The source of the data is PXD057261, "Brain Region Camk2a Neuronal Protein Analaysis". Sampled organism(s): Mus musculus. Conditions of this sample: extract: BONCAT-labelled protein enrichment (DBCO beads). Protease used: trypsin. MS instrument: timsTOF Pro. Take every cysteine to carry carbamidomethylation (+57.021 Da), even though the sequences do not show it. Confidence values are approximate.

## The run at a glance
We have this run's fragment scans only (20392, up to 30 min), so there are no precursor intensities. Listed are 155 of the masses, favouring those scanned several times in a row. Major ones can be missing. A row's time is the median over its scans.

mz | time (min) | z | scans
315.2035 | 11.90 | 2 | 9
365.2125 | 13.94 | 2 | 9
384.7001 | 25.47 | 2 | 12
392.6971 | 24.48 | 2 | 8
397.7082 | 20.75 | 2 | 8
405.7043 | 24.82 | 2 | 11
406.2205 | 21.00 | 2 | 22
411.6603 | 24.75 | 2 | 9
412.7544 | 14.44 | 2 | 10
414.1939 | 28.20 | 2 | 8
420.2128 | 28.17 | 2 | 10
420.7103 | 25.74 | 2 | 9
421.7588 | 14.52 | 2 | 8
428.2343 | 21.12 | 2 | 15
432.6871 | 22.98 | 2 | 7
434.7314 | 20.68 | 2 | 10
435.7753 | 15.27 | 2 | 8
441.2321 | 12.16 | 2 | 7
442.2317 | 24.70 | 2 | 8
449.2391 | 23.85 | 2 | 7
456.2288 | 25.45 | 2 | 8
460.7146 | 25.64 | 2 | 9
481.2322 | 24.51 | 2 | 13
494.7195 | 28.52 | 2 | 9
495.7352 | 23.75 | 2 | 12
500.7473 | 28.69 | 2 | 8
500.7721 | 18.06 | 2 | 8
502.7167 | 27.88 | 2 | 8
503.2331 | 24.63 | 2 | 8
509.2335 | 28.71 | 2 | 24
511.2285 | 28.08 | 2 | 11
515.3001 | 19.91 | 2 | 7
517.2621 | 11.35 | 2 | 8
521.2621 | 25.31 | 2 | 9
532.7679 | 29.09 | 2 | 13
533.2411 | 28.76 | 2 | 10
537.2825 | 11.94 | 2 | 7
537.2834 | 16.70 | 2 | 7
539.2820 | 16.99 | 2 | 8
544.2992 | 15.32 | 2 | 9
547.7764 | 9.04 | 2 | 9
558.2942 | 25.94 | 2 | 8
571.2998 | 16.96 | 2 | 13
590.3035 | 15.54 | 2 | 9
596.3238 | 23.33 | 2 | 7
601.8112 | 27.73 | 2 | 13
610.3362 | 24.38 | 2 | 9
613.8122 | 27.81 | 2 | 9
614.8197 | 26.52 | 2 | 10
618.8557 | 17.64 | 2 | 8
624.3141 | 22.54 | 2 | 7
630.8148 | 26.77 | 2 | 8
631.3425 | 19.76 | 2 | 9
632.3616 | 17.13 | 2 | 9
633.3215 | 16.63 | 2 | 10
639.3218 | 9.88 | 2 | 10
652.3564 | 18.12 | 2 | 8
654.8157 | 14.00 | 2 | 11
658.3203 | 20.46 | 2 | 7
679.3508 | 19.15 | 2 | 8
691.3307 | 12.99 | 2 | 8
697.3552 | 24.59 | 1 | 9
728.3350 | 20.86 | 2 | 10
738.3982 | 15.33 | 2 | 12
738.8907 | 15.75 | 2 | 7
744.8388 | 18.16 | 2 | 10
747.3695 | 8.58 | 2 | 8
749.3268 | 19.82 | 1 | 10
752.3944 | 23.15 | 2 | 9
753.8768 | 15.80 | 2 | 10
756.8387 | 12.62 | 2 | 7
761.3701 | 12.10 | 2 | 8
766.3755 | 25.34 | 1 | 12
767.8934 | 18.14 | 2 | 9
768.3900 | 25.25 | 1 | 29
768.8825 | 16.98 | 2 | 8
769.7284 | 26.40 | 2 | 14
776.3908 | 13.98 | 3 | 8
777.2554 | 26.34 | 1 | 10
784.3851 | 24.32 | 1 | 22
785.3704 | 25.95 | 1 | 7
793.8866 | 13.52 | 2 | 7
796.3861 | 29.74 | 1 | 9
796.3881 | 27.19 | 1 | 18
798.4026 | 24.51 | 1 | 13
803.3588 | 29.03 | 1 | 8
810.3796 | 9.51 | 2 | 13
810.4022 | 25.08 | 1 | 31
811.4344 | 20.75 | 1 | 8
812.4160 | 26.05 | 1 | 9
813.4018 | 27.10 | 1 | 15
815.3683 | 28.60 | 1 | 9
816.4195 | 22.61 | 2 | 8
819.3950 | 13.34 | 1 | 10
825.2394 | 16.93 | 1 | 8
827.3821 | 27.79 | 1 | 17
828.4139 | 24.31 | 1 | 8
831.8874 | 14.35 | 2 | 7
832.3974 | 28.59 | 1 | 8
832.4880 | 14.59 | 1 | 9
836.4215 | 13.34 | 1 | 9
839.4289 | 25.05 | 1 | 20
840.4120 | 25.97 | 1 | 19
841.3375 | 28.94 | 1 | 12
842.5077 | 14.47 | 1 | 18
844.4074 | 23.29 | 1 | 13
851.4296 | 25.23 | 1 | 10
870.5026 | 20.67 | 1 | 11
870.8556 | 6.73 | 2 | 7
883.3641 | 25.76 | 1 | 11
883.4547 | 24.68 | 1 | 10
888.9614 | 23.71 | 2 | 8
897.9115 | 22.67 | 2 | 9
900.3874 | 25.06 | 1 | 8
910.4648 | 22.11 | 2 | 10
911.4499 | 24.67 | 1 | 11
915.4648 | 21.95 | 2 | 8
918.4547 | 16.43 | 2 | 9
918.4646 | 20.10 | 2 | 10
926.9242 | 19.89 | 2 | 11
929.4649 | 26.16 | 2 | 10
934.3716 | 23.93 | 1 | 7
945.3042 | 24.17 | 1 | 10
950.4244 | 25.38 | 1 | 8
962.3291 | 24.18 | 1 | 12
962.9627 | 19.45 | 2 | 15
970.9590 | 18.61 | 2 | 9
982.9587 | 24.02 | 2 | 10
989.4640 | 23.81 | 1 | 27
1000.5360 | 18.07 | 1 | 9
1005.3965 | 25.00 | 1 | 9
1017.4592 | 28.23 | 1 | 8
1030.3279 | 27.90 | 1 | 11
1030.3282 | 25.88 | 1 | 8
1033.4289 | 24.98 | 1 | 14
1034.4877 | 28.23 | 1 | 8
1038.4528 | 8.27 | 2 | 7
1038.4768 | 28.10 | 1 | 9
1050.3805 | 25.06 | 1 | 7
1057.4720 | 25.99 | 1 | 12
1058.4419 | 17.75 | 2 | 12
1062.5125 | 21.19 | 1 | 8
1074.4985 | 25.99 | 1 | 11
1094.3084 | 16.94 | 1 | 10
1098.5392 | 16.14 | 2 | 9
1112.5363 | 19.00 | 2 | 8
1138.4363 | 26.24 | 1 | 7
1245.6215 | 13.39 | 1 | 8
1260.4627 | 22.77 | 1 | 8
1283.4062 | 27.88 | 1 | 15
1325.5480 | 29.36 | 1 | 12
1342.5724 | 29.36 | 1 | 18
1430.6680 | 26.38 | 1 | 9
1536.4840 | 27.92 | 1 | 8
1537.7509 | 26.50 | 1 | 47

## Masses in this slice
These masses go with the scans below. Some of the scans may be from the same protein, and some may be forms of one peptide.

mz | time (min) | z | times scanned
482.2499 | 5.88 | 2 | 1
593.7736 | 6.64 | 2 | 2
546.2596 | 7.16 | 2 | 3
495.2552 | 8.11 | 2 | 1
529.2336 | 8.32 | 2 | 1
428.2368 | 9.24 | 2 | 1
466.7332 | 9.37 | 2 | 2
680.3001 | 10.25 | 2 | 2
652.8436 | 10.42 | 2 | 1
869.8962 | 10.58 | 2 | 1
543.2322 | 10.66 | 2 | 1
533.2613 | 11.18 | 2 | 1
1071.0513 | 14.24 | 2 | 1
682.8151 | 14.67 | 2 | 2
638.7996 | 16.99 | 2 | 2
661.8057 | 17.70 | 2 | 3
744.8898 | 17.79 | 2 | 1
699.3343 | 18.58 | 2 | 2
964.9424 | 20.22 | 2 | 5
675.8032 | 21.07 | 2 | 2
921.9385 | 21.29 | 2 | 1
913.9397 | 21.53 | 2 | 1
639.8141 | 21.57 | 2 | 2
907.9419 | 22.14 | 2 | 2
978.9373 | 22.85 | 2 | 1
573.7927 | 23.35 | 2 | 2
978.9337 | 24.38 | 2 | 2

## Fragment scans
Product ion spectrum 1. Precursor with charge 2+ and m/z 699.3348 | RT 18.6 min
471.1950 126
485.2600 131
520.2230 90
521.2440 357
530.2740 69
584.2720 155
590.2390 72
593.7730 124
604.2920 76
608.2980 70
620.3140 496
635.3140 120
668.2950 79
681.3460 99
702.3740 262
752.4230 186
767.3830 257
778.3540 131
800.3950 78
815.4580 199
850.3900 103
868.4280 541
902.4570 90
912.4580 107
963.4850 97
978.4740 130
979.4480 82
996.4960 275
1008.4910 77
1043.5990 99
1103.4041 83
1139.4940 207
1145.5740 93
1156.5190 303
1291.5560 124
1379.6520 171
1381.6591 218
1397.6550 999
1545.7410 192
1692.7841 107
Marked peaks: -
Peptide call: no confident match

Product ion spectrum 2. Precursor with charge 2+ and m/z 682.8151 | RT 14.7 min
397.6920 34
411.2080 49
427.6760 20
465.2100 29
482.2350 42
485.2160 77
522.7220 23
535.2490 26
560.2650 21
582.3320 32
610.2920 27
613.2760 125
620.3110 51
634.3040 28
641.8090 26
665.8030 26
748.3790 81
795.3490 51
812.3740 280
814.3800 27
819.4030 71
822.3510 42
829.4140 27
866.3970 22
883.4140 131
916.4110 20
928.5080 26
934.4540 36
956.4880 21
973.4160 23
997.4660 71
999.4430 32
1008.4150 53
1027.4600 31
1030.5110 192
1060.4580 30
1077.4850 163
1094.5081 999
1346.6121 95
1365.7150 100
Marked peaks: internal-PNAQA at 482.24, y3+ at 485.22, b5-H2O+ at 535.25, internal-PNAQAQ at 610.29, y4+ at 613.28, y6-CH4SO+ at 748.38, y6-NH3+ at 795.35, y6+ at 812.37, y7-NH3+ at 866.40, y7+ at 883.41, y8+ at 997.47, b9+ at 1027.46, y9-CH4SO+ at 1030.51, y9-NH3+ at 1077.49, y9+ at 1094.51
Peptide call: (fo)-LEPNAQAQM(ox)YR - high, 85%
Protein: AP-2 complex subunit alpha-1 (Ap2a1, P17426)

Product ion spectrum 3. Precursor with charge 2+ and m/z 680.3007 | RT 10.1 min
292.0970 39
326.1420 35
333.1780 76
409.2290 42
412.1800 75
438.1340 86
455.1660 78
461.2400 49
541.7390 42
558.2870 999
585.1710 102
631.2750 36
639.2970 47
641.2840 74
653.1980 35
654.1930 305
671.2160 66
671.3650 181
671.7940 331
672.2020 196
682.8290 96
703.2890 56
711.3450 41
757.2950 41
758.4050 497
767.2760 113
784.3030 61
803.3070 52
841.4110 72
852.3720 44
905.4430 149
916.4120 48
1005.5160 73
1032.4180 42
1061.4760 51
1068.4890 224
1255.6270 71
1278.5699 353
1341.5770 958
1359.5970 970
Marked peaks: b2+ at 292.10, y3+ at 333.18, b3-NH3+ at 438.13, b3+ at 455.17, y4+ at 461.24, y5+ at 558.29, b4-NH3+ at 585.17, b5-H2O+ at 671.22, y6+ at 671.37, parent-NH3++ at 671.79, b5-NH3+ at 672.20, y7+ at 758.41, b6-H2O+ at 784.30, y8+ at 905.44, y9+ at 1068.49, parent+ at 1359.60
Peptide call: QM(diox)YM(ox)SLPQGEK - high, 85%
Protein: Glutamine synthetase (Glul, P15105)

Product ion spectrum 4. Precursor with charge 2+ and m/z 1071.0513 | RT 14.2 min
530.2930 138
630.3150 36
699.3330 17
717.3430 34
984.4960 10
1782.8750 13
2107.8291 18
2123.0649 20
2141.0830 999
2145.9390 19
Marked peaks: y6+ at 530.29, b7+ at 630.32, b8-H2O+ at 699.33, b8+ at 717.34, b11+ at 984.50, y22+ at 1782.88, parent+ at 2141.08
Peptide call: LSASAAESPVAGGSGGAAAVPAAGSK - low, 60%
Protein: Inner nuclear membrane protein Man1 (Lemd3, Q9WU40), if the peptide is right

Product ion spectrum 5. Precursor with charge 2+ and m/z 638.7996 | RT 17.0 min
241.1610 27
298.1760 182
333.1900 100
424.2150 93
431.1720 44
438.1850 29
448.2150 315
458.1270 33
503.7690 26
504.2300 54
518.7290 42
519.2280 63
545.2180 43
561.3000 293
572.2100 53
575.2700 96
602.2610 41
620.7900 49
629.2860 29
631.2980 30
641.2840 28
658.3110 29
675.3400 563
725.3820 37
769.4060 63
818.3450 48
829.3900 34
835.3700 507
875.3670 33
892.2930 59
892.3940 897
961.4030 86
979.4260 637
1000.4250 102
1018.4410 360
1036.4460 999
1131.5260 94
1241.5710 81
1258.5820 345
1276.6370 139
Marked peaks: b3+ at 298.18, y3+ at 333.19, b5-H2O+ at 424.22, y8-NH3++ at 438.19, y4+ at 448.22, y10++ at 518.73, y5+ at 561.30, y11++ at 575.27, b6+ at 602.26, y6-NH3+ at 658.31, y6+ at 675.34, y7-NH3+ at 818.35, b8+ at 829.39, y7+ at 835.37, y8-NH3+ at 875.37, y8+ at 892.39, y9+ at 979.43, y10-H2O+ at 1018.44, y10+ at 1036.45, y11-H2O+ at 1131.53
Peptide call: (fo)-VIGSGCNLDSAR - high, 90%
Protein: L-lactate dehydrogenase A chain (Ldha, P06151) (or a close relative)

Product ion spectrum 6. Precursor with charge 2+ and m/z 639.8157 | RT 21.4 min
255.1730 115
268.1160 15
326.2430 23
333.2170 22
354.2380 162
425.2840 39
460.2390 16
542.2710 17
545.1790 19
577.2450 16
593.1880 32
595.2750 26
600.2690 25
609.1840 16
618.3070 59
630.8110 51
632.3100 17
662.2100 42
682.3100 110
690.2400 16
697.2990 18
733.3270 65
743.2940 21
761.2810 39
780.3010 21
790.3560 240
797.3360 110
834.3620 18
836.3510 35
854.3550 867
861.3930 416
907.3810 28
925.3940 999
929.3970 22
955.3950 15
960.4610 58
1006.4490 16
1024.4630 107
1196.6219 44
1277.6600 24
Marked peaks: b2+ at 255.17, a3+ at 326.24, y3+ at 333.22, b3+ at 354.24, b4+ at 425.28, y5+ at 595.28, y6-CH4SO+ at 618.31, parent-H2O++ at 630.81, y6+ at 682.31, y7-NH3+ at 780.30, y8-CH4SO+ at 790.36, y7+ at 797.34, y8-H2O+ at 836.35, y8+ at 854.36, y9-CH4SO+ at 861.39, y9-H2O+ at 907.38, y9+ at 925.39, y10-CH4SO+ at 960.46, y10-H2O+ at 1006.45, y10+ at 1024.46
Peptide call: (fo)-ILVAGDSM(ox)DSVK - high, 85%
Protein: AP-2 complex subunit alpha-1 (Ap2a1, P17426)

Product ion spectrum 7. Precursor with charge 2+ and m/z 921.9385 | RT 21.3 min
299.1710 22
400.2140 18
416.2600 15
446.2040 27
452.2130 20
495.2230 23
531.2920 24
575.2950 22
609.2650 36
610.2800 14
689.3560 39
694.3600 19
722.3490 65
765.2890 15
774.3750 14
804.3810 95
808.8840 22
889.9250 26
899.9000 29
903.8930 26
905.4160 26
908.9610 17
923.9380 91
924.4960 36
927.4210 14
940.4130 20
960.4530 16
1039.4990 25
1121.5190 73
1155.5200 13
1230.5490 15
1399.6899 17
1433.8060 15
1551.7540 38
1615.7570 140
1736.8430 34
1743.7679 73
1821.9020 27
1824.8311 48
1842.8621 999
Marked peaks: b3+ at 299.17, b4+ at 446.20, internal-YIW(diox) at 495.22, y5+ at 531.29, b5+ at 609.27, y7+ at 689.36, a6+ at 694.36, b6+ at 722.35, y8+ at 804.38, b7+ at 940.41, b8+ at 1039.50, y10+ at 1121.52, y14+ at 1615.76, y15+ at 1743.77, parent+ at 1842.86
Peptide call: VQAM(ox)YIW(diox)VDGTGEGLR - high, 90%
Protein: Glutamine synthetase (Glul, P15105)

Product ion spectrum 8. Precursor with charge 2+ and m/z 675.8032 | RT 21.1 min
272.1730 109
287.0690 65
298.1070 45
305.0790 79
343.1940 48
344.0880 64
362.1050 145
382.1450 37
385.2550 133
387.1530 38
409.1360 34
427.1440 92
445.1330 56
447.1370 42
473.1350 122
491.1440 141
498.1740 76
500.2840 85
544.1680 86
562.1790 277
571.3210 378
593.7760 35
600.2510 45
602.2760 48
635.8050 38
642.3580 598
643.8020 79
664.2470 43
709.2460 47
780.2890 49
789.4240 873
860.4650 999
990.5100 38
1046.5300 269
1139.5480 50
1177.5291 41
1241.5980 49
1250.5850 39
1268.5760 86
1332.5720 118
Marked peaks: y2+ at 272.17, b2-H2O+ at 287.07, b2+ at 305.08, b3-H2O+ at 344.09, b3+ at 362.11, y3+ at 385.26, b4-CH4SO+ at 427.14, b4-H2O+ at 473.14, b4+ at 491.14, y4+ at 500.28, b5-H2O+ at 544.17, b5+ at 562.18, y5+ at 571.32, y6+ at 642.36, parent-CH4SO++ at 643.80, b6+ at 709.25, b7+ at 780.29, y7+ at 789.42, y8+ at 860.47, y10+ at 1046.53
Peptide call: (fo)-EM(ox)GEAFAADIPR - high, 85%
Protein: AP-2 complex subunit alpha-1 (Ap2a1, P17426)

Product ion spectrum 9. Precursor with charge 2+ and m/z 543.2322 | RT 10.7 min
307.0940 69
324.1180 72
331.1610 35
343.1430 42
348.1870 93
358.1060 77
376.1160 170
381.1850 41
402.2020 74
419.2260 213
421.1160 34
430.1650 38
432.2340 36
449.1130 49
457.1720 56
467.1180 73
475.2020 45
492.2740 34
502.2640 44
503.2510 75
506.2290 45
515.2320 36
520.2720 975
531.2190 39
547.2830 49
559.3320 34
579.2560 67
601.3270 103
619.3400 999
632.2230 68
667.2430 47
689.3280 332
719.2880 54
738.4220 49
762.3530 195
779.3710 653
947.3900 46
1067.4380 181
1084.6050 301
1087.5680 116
Marked peaks: b2+ at 307.09, y3-NH3+ at 331.16, y3+ at 348.19, y7-H2O++ at 381.19, y4-NH3+ at 402.20, y4+ at 419.23, b3-H2O+ at 449.11, b3+ at 467.12, y5-H2O+ at 502.26, y5-NH3+ at 503.25, y5+ at 520.27, y6-H2O+ at 601.33, y6+ at 619.34, b5+ at 667.24, y7-NH3+ at 762.35, y7+ at 779.37
Peptide call: (fo)-DYCVTANSK - high, 85%
Protein: L-lactate dehydrogenase A chain (Ldha, P06151)

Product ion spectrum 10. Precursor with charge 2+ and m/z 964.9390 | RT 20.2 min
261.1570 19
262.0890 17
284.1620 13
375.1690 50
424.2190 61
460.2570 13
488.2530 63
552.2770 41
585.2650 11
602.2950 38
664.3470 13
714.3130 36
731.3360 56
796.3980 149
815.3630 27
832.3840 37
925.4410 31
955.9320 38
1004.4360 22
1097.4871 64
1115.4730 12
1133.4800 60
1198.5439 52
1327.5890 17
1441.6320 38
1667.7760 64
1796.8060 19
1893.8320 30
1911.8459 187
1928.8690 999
Marked peaks: y2+ at 261.16, b2+ at 262.09, b3+ at 375.17, y3+ at 424.22, a4+ at 460.26, b4+ at 488.25, y4+ at 552.28, b5-NH3+ at 585.27, b5+ at 602.30, internal-PFQYK at 664.35, b6-NH3+ at 714.31, b6+ at 731.34, y6+ at 796.40, b7-NH3+ at 815.36, b7+ at 832.38, y7+ at 925.44, parent-H2O++ at 955.93, b9+ at 1004.44, y9+ at 1097.49, b10-H2O+ at 1115.47, b10+ at 1133.48, y10+ at 1198.54, y11+ at 1327.59, y12+ at 1441.63, y14+ at 1667.78, b15+ at 1796.81, parent+ at 1928.87
Peptide call: TCLLNETGDEPFQYKN - very high, 99%
Protein: Glutamine synthetase (Glul, P15105)

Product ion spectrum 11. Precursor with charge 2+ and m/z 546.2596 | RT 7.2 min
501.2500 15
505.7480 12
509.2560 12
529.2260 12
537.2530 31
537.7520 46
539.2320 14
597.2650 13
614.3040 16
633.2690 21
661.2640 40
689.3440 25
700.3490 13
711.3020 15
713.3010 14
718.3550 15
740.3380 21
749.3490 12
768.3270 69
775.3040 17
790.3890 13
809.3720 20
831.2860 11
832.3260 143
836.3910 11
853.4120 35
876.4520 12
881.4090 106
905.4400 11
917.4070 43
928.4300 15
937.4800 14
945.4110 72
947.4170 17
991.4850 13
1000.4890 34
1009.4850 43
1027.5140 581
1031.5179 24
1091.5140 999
Marked peaks: parent-H2O++ at 537.25, parent-NH3++ at 537.75, b5-CH4SO+ at 597.27, a5+ at 633.27, b5+ at 661.26, y6+ at 689.34, b6-CH4SO+ at 711.30, b7-CH4SO+ at 768.33, b6+ at 775.30, b7+ at 832.33, b8-CH4SO+ at 881.41, b8+ at 945.41, parent+ at 1091.51
Peptide call: (fo)-AM(ox)REENGLK - very low, 30%
Protein: Glutamine synthetase (Glul, P15105), if the peptide is right

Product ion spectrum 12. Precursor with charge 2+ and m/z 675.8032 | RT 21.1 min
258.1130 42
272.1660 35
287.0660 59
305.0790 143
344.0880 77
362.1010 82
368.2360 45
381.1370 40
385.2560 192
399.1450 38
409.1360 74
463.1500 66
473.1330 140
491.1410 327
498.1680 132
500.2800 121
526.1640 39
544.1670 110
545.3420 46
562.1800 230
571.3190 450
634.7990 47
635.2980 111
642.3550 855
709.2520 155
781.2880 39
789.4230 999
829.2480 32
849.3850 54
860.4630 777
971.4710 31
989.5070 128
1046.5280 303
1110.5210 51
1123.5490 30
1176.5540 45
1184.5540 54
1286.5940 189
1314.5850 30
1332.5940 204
The same precursor as scan 8 and at about the same time. Recurring here: that scan's b6+, y3+, y4+, y5+, y6+, y7+, y8+ and y10+.
Marked peaks: b2-H2O+ at 287.07, b2+ at 305.08, b3-H2O+ at 344.09, b3+ at 362.10, y3+ at 385.26, a4+ at 463.15, b4-H2O+ at 473.13, b4+ at 491.14, y4+ at 500.28, b5-H2O+ at 544.17, b5+ at 562.18, y5+ at 571.32, y6+ at 642.36, b6+ at 709.25, y7+ at 789.42, y8+ at 860.46, y9+ at 989.51, y10+ at 1046.53
Peptide call: (fo)-EM(ox)GEAFAADIPR - high, 85%
Protein: AP-2 complex subunit alpha-1 (Ap2a1, P17426)

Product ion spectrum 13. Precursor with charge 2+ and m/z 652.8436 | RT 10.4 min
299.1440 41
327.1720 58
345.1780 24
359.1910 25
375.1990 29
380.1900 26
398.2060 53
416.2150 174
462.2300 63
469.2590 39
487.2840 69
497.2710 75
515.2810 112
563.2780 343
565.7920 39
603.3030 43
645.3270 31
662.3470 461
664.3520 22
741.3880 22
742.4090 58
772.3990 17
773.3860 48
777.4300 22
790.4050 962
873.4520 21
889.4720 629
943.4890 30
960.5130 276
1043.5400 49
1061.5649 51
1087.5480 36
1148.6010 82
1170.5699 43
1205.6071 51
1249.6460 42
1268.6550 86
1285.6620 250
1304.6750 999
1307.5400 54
Marked peaks: b4-H2O+ at 327.17, b4+ at 345.18, internal-STAV at 359.19, y3+ at 375.20, b5-H2O+ at 398.21, b5+ at 416.22, y4+ at 462.23, a6+ at 487.28, b6-H2O+ at 497.27, b6+ at 515.28, y5+ at 563.28, y11-H2O++ at 565.79, y12++ at 603.30, y6-NH3+ at 645.33, y6+ at 662.35, b8+ at 742.41, y7-H2O+ at 772.40, y7-NH3+ at 773.39, y7+ at 790.41, y8+ at 889.47, y9-NH3+ at 943.49, y9+ at 960.51, y10-H2O+ at 1043.54, y10+ at 1061.56, y11+ at 1148.60, y12+ at 1205.61, parent+ at 1304.68
Peptide call: VGSTAVQVTSAER - very high, 99%
Protein: Neurofibromin (Nf1, Q04690)

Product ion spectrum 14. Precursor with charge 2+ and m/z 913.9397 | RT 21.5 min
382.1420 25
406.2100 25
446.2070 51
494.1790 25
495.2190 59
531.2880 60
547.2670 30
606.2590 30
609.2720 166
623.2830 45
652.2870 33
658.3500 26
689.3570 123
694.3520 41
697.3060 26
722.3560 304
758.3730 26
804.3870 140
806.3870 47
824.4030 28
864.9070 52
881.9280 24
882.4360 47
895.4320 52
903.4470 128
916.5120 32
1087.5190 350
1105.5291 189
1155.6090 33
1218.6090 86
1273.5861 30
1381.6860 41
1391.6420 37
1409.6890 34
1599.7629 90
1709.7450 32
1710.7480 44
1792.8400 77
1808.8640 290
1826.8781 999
Against scan 7, this peptide measures about 16.00 Da lighter. The peaks in common include scan 7's b4+, b5+, b6+, y5+, y7+ and y8+. Shifted by that mass: scan 7's y10+ to 1105.53, y14+ to 1599.76.
Marked peaks: internal-AM(ox)Y at 382.14, b4+ at 446.21, y5+ at 531.29, b5+ at 609.27, y7+ at 689.36, b6+ at 722.36, y8+ at 804.39, y9+ at 903.45, y10-H2O+ at 1087.52, y10+ at 1105.53, y11+ at 1218.61, y12+ at 1381.69, y14+ at 1599.76, parent+ at 1826.88
Peptide call: VQAM(ox)YIW(ox)VDGTGEGLR - high, 90%
Protein: Glutamine synthetase (Glul, P15105)

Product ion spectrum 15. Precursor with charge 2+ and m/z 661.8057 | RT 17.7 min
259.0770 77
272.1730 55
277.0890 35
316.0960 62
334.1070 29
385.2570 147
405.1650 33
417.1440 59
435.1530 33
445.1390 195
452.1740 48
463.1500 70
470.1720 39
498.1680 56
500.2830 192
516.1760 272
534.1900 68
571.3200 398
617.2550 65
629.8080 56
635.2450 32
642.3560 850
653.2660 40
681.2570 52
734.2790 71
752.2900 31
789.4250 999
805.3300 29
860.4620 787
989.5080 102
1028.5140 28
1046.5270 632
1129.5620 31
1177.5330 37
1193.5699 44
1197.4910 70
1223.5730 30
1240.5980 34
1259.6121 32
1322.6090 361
Compared with scan 8, this peptide measures about 27.99 Da lighter. The peaks in common include scan 8's y2+, y3+, y4+, y5+, y6+, y7+, y8+ and y10+. Shifted by that mass: that scan's b2+ to 277.09, b3+ to 334.11, b4+ to 463.15, b5+ to 534.19, b6+ to 681.26.
Marked peaks: b2-H2O+ at 259.08, y2+ at 272.17, b2+ at 277.09, b3-H2O+ at 316.10, b3+ at 334.11, y3+ at 385.26, a4+ at 435.15, b4-H2O+ at 445.14, b4+ at 463.15, y4+ at 500.28, b5-H2O+ at 516.18, b5+ at 534.19, y5+ at 571.32, b6-CH4SO+ at 617.26, parent-CH4SO++ at 629.81, y6+ at 642.36, b6+ at 681.26, b7-H2O+ at 734.28, b7+ at 752.29, y7+ at 789.43, b8-H2O+ at 805.33, y8+ at 860.46, y9+ at 989.51, y10-H2O+ at 1028.51, y10+ at 1046.53, y11-CH4SO+ at 1129.56, y11+ at 1193.57, parent+ at 1322.61
Peptide call: EM(ox)GEAFAADIPR - very high, 99%
Protein: AP-2 complex subunit alpha-1 (Ap2a1, P17426)

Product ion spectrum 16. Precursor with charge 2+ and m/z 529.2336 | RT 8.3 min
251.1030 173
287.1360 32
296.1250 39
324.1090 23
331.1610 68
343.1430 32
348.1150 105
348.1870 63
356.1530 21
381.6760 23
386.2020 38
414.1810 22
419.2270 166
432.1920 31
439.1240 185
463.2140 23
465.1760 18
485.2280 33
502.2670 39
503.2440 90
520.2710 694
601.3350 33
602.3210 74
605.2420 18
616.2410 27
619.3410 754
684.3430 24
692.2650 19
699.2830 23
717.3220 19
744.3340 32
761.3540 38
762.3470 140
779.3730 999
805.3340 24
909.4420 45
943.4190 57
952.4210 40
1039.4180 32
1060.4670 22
Compared with scan 9, the neutral mass is about 28.00 Da lighter. Shared peaks include scan 9's y3+, y4+, y5+, y6+ and y7+. Shifted by that mass: scan 9's b3+ to 439.12.
Marked peaks: a2+ at 251.10, internal-TAN at 287.14, y3-NH3+ at 331.16, y3+ at 348.19, y7-NH3++ at 381.68, internal-VTAN at 386.20, y4+ at 419.23, internal-CVTA at 432.19, b3+ at 439.12, y8-NH3++ at 463.21, y5-H2O+ at 502.27, y5-NH3+ at 503.24, y5+ at 520.27, y6-H2O+ at 601.34, y6-NH3+ at 602.32, y6+ at 619.34, b6-H2O+ at 692.27, y7-H2O+ at 761.35, y7-NH3+ at 762.35, y7+ at 779.37
Peptide call: DYCVTANSK - very high, 99%
Protein: L-lactate dehydrogenase A chain (Ldha, P06151)

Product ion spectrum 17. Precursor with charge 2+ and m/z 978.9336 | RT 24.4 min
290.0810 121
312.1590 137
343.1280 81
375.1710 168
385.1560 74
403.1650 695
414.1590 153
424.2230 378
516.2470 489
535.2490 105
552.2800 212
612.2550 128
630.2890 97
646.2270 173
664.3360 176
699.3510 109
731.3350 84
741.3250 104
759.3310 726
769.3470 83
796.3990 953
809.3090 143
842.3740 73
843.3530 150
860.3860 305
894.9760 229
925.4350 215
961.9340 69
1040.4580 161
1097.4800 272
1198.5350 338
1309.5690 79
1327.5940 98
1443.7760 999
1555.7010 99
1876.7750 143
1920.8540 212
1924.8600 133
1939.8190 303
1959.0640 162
Compared with scan 10, this peptide measures about 27.99 Da heavier. The peaks in common include that scan's y3+, y4+, y6+, y7+, y9+, y10+ and y11+. Shifted by that mass: that scan's b2+ to 290.08, b3+ to 403.17, b4+ to 516.25, b5+ to 630.29, b6+ to 759.33.
Marked peaks: b2+ at 290.08, a3+ at 375.17, b3-H2O+ at 385.16, b3+ at 403.17, y3+ at 424.22, b4+ at 516.25, y4-NH3+ at 535.25, y4+ at 552.28, b5+ at 630.29, y5+ at 699.35, a6+ at 731.34, b6-H2O+ at 741.33, b6+ at 759.33, y13-NH3++ at 769.35, y6+ at 796.40, b7-H2O+ at 842.37, b7-NH3+ at 843.35, b7+ at 860.39, y7+ at 925.44, y8+ at 1040.46, y9+ at 1097.48, y10+ at 1198.54, y11-H2O+ at 1309.57, y11+ at 1327.59
Peptide call: (fo)-TCLLNETGDEPFQYKN - high, 90%
Protein: Glutamine synthetase (Glul, P15105)

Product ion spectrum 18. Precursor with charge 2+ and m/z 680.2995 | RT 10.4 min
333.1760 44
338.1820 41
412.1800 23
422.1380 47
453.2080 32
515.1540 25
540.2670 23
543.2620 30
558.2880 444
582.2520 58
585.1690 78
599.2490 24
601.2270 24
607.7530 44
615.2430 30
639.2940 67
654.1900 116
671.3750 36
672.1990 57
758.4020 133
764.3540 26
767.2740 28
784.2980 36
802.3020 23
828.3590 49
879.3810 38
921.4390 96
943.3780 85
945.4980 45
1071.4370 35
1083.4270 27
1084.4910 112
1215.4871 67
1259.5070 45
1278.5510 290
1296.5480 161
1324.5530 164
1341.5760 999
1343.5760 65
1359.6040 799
Same precursor as scan 3 and at about the same time. A modification may sit on another residue here, which would move the fragments between the two sites. Shared peaks include scan 3's y3+, y5+, y6+ and y7+.
Marked peaks: y3+ at 333.18, internal-PQGE at 412.18, b3-NH3+ at 422.14, y5-H2O+ at 540.27, y5+ at 558.29, b4-NH3+ at 585.17, y10-NH3++ at 607.75, y6+ at 671.38, b5-NH3+ at 672.20, y7+ at 758.40, b6-H2O+ at 784.30, b6+ at 802.30, y8+ at 921.44, y9+ at 1084.49
Peptide call: QM(ox)YM(diox)SLPQGEK - high, 90%
Protein: Glutamine synthetase (Glul, P15105)

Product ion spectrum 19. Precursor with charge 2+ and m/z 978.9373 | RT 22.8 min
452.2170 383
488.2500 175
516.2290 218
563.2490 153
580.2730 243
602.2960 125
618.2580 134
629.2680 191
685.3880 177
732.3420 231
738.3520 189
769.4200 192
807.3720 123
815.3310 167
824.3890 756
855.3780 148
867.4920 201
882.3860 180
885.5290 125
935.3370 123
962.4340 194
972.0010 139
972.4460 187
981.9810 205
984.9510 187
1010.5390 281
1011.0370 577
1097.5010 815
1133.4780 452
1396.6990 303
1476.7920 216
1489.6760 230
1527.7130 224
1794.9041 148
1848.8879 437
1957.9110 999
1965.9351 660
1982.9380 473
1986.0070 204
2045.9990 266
Marked peaks: y3+ at 452.22, b4+ at 488.25, y9++ at 563.25, y4+ at 580.27, b5+ at 602.30, y6-NH3+ at 807.37, y6+ at 824.39, b10+ at 1133.48
Peptide call: TCLLNETGDEPFQYK(fo)N - low, 40%
Protein: Glutamine synthetase (Glul, P15105), if the peptide is right

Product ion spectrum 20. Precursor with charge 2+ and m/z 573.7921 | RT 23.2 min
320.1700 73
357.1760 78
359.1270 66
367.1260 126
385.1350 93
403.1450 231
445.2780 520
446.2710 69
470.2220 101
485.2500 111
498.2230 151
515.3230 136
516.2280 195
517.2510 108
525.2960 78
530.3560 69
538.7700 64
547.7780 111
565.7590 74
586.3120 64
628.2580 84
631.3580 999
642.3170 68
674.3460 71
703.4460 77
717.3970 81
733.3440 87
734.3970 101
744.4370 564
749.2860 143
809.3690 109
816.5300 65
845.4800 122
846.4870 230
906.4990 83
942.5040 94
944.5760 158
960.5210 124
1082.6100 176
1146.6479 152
Marked peaks: b4-H2O+ at 385.14, b4+ at 403.15, y4+ at 445.28, internal-WGIQ at 485.25, b5-H2O+ at 498.22, b5+ at 516.23, y5+ at 631.36, y6+ at 744.44, y7+ at 845.48, y8-H2O+ at 942.50, y8+ at 960.52
Peptide call: (fo)-SADTLWGIQK - high, 85%
Protein: L-lactate dehydrogenase A chain (Ldha, P06151)

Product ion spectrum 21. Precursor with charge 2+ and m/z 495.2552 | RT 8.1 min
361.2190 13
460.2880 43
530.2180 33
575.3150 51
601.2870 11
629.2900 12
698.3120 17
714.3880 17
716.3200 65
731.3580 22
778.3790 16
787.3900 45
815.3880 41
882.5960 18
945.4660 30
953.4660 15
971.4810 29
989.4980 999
Marked peaks: y3+ at 361.22, y4+ at 460.29, b4+ at 530.22, y5+ at 575.32, b5+ at 629.29, b6-H2O+ at 698.31, y6-NH3+ at 714.39, b6+ at 716.32, a7+ at 787.39, b7+ at 815.39, parent+ at 989.50
Peptide call: (fo)-TERDVSVR - moderate, 80% / T(fo)ERDVSVR - very low, 5%
The doubt is over which residue is modified.
Protein: AP-2 complex subunit alpha-1 (Ap2a1, P17426) (or a close relative)

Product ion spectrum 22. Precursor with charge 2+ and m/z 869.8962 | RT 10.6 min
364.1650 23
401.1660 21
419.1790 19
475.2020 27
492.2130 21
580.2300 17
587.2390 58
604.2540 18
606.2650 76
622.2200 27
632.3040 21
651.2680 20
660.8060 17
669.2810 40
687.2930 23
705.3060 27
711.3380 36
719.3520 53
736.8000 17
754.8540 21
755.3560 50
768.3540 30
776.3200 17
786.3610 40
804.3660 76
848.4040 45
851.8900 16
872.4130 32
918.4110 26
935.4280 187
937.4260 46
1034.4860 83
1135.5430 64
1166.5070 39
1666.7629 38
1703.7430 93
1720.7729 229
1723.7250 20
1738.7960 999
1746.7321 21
Marked peaks: y3+ at 364.17, b4-H2O+ at 401.17, b4+ at 419.18, y4-NH3+ at 475.20, b6-NH3+ at 587.24, b6+ at 604.25, y5+ at 606.27, y11++ at 632.30, y12++ at 660.81, b7-H2O+ at 687.29, b7+ at 705.31, y13++ at 711.34, y6+ at 719.35, y14++ at 754.85, b8-H2O+ at 786.36, b8+ at 804.37, y7+ at 848.40, y8-NH3+ at 918.41, y8+ at 935.43, y9+ at 1034.49, y10+ at 1135.54, parent+ at 1738.80
Peptide call: ETSTGQTVSELNQCGK - very high, 99%
Protein: Zinc finger protein 266 (Zfp266, E9Q2S7)

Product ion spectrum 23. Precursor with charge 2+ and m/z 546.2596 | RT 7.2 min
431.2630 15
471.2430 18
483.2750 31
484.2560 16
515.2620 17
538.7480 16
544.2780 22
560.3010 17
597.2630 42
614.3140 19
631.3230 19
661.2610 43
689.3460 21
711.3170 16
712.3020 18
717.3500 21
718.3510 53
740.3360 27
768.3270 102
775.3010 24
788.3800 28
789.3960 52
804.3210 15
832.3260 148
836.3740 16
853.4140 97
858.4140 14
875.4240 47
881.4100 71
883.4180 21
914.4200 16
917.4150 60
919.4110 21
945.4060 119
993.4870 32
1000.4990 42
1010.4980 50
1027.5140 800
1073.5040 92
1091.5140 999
Marked peaks: y4+ at 431.26, y5+ at 560.30, b5-CH4SO+ at 597.26, b5+ at 661.26, y6+ at 689.35, b7-CH4SO+ at 768.33, b6+ at 775.30, b7+ at 832.33, b8-CH4SO+ at 881.41, a8+ at 917.42, b8+ at 945.41, parent+ at 1091.51
Peptide call: (fo)-AM(ox)REENGLK - very low, 35%
Protein: Glutamine synthetase (Glul, P15105), if the peptide is right

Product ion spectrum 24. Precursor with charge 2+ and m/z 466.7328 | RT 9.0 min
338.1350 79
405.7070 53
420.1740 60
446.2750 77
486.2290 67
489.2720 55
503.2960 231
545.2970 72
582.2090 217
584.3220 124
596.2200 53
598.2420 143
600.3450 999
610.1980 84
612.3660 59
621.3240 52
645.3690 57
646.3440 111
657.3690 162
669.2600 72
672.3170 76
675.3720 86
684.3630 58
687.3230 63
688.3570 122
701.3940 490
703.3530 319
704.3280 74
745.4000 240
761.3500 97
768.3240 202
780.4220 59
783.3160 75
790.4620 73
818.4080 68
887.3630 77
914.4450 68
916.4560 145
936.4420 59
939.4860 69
Marked peaks: y4+ at 446.28, y5+ at 503.30, y6+ at 600.35, y7-NH3+ at 684.36, y7+ at 701.39
Peptide call: ACTPGASLR - very high, 99%
Protein: Neurofibromin (Nf1, Q04690)

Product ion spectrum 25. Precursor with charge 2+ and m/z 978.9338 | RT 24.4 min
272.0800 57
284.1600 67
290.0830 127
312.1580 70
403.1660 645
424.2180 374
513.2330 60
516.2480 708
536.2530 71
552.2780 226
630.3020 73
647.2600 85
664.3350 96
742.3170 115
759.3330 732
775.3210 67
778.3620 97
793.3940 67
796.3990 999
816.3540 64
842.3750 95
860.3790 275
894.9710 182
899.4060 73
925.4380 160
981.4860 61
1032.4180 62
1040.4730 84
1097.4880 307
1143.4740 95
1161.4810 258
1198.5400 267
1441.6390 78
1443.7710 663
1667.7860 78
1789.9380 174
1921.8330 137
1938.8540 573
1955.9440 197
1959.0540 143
Same precursor as scan 17 and at about the same time. The peaks in common include scan 17's b7+, y3+, y4+, y6+, y7+, y8+, y9+ and y10+.
Marked peaks: b2+ at 290.08, b3+ at 403.17, y3+ at 424.22, b4+ at 516.25, internal-PFQY at 536.25, y4+ at 552.28, b5+ at 630.30, b6-NH3+ at 742.32, b6+ at 759.33, y6+ at 796.40, b7-H2O+ at 842.38, b7+ at 860.38, b8-H2O+ at 899.41, y7+ at 925.44, b9+ at 1032.42, y8+ at 1040.47, y9+ at 1097.49, b10-H2O+ at 1143.47, b10+ at 1161.48, y10+ at 1198.54, y12+ at 1441.64, y14+ at 1667.79
Peptide call: (fo)-TCLLNETGDEPFQYKN - high, 85%
Protein: Glutamine synthetase (Glul, P15105)

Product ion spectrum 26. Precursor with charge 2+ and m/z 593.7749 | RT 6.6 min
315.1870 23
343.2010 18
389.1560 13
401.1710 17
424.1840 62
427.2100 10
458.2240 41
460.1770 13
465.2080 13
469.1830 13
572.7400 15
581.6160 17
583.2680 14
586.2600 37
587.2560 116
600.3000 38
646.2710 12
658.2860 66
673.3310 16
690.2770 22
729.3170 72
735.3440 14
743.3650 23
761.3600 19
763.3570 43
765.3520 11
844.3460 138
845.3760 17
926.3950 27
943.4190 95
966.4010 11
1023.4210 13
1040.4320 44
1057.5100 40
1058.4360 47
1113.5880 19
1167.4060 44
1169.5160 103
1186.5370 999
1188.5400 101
Marked peaks: b3+ at 343.20, b4+ at 458.22, y6+ at 729.32, b7-H2O+ at 761.36, y7+ at 844.35, b8+ at 926.40, y8+ at 943.42, b9-NH3+ at 1023.42, b9+ at 1040.43, y9+ at 1058.44, parent+ at 1186.54
Peptide call: KDVDSAYM(ox)NK - very high, 98%
Protein: Keratin, type II cytoskeletal 75 (Krt75, Q8BGZ7) (or a close relative), a common contaminant

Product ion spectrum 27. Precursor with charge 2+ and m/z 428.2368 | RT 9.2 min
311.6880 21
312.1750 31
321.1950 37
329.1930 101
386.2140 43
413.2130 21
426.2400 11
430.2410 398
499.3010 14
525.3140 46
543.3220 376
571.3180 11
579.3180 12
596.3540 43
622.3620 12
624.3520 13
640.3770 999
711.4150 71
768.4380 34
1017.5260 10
Marked peaks: y6-H2O++ at 311.69, y3+ at 329.19, y4-NH3+ at 413.21, y4+ at 430.24, y5-H2O+ at 525.31, y5+ at 543.32, y6-H2O+ at 622.36, y6+ at 640.38, y7+ at 711.42, y8+ at 768.44
Peptide call: SGAPLTPGR - very high, 99%
Protein: Cell death-inducing p53-target protein 1 (Cdip1, Q9DB75)

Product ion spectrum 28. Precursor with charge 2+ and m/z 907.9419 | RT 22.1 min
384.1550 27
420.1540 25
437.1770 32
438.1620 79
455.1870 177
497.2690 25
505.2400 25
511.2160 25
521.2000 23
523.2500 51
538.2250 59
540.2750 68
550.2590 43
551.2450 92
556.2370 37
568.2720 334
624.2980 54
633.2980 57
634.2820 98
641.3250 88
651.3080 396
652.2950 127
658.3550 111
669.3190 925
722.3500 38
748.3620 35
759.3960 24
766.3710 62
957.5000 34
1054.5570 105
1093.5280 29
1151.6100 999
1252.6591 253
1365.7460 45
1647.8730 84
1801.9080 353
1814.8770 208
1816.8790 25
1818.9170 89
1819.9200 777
Marked peaks: -
Peptide call: none found

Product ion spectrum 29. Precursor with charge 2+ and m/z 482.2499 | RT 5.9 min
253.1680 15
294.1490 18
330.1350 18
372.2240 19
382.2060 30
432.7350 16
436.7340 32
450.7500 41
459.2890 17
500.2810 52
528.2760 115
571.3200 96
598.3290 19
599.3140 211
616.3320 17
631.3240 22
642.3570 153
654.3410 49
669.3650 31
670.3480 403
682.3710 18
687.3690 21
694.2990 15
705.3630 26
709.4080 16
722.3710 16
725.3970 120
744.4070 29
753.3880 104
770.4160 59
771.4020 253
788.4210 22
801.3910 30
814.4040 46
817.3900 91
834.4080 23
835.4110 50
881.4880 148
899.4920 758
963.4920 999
Marked peaks: b2-NH3+ at 253.17, y2+ at 294.15, y4-CH4SO+ at 372.22, b3-NH3+ at 382.21, a4+ at 500.28, b4+ at 528.28, a5+ at 571.32, b5+ at 599.31, a6+ at 642.36, b6+ at 670.35, y6+ at 694.30, b7-CH4SO+ at 753.39, b7+ at 817.39, parent+ at 963.49
Peptide call: LREEAAM(ox)K - very high, 99%
Protein: Protein FAM162A (Fam162a, Q9D6U8)

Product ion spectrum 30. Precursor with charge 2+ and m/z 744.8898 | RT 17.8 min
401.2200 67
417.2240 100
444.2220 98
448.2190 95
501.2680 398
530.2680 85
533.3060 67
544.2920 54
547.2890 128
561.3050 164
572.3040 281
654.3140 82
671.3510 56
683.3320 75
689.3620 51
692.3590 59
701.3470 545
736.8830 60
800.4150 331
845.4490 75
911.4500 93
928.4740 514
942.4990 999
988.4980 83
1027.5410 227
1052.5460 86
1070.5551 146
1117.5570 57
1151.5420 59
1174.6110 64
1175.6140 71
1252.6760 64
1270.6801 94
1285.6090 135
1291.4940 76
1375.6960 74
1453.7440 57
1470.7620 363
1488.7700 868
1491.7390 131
Marked peaks: b4-H2O+ at 444.22, internal-NSFV at 448.22, y4+ at 501.27, a5+ at 533.31, b5+ at 561.31, y5+ at 572.30, b6-H2O+ at 671.35, y6-H2O+ at 683.33, b6+ at 689.36, y6+ at 701.35, y7+ at 800.42, y8-NH3+ at 911.45, y8+ at 928.47, y9+ at 1027.54, y10+ at 1174.61, y10+ M+1 at 1175.61, y12+ at 1375.70, parent+ at 1488.77
Peptide call: LNSFVQVEAPEQK - very high, 99%
Protein: Adenomatous polyposis coli protein (Apc, Q61315)

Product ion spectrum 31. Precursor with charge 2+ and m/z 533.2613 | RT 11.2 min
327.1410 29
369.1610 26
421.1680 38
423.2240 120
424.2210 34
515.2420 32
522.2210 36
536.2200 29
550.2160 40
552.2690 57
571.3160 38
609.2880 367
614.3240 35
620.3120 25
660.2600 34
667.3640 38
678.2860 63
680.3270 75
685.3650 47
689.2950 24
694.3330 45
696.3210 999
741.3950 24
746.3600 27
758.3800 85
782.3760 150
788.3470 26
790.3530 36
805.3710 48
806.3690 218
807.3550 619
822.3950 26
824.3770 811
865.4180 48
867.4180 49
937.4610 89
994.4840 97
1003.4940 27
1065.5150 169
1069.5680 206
Marked peaks: y3+ at 423.22, y4+ at 552.27, y5+ at 609.29, y6+ at 696.32, y7-H2O+ at 806.37, y7-NH3+ at 807.36, y7+ at 824.38, y8+ at 937.46, y9+ at 994.48, parent+ at 1065.52
Peptide call: AGIQSGEFEK - very high, 99%
Protein: Adenomatous polyposis coli protein (Apc, Q61315)

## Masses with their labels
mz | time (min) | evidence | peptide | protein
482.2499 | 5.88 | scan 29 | LREEAAM(ox)K | Fam162a
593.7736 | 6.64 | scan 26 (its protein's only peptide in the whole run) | KDVDSAYM(ox)NK | Krt75 (or a close relative), a contaminant (rests on one peptide)
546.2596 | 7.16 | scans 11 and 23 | (fo)-AM(ox)REENGLK (only a guess) | Glul, if the peptide is right
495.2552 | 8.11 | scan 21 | (fo)-TERDVSVR (site uncertain) | Ap2a1 (or a close relative)
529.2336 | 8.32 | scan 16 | DYCVTANSK | Ldha
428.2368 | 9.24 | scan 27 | SGAPLTPGR | Cdip1
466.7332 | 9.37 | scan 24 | ACTPGASLR | Nf1
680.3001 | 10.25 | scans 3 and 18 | QM(ox)YM(diox)SLPQGEK | Glul
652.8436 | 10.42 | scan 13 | VGSTAVQVTSAER | Nf1
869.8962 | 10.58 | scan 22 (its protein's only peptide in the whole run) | ETSTGQTVSELNQCGK | Zfp266 (rests on one peptide)
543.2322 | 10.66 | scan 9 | (fo)-DYCVTANSK | Ldha
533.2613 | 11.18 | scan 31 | AGIQSGEFEK | Apc
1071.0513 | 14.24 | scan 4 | LSASAAESPVAGGSGGAAAVPAAGSK (uncertain) | Lemd3, if the peptide is right
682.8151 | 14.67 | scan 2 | (fo)-LEPNAQAQM(ox)YR | Ap2a1
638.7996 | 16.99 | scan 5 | (fo)-VIGSGCNLDSAR | Ldha (or a close relative)
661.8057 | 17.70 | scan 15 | EM(ox)GEAFAADIPR | Ap2a1
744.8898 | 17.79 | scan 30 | LNSFVQVEAPEQK | Apc
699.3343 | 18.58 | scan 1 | unassigned | -
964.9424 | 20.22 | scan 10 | TCLLNETGDEPFQYKN | Glul
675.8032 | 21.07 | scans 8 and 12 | (fo)-EM(ox)GEAFAADIPR | Ap2a1
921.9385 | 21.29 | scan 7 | VQAM(ox)YIW(diox)VDGTGEGLR | Glul
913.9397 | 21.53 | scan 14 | VQAM(ox)YIW(ox)VDGTGEGLR | Glul
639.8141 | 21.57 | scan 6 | (fo)-ILVAGDSM(ox)DSVK | Ap2a1
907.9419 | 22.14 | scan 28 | unassigned | -
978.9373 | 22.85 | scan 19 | TCLLNETGDEPFQYK(fo)N (only a guess) | Glul, if the peptide is right
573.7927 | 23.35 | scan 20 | (fo)-SADTLWGIQK | Ldha
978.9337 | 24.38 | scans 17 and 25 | (fo)-TCLLNETGDEPFQYKN | Glul

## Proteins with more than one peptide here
- Scans 2, 6, 8, 12, 15 and 21: 4 peptides of AP-2 complex subunit alpha-1 (Ap2a1, P17426). These scans cover residues 142-165, 379-386 and 945-955 of its 977 residues. 1 of the peptides could also come from a close relative.
- Scans 3, 7, 10, 14, 17, 18 and 25: 3 peptides of Glutamine synthetase (Glul, P15105). These scans cover residues 15-41 and 358-373 of its 373 residues. Scans 11, 19 and 23 may belong here too.
- Scans 5, 9, 16 and 20: 3 peptides of L-lactate dehydrogenase A chain (Ldha, P06151). These scans cover residues 82-90, 158-169 and 319-328 of its 332 residues. 1 of the peptides could also come from a close relative.
- Scans 13 and 24: 2 peptides of Neurofibromin (Nf1, Q04690). These scans cover residues 653-661 and 1759-1771 of its 2841 residues.
- Scans 30 and 31: 2 peptides of Adenomatous polyposis coli protein (Apc, Q61315). These scans cover residues 1675-1684 and 2724-2736 of its 2845 residues.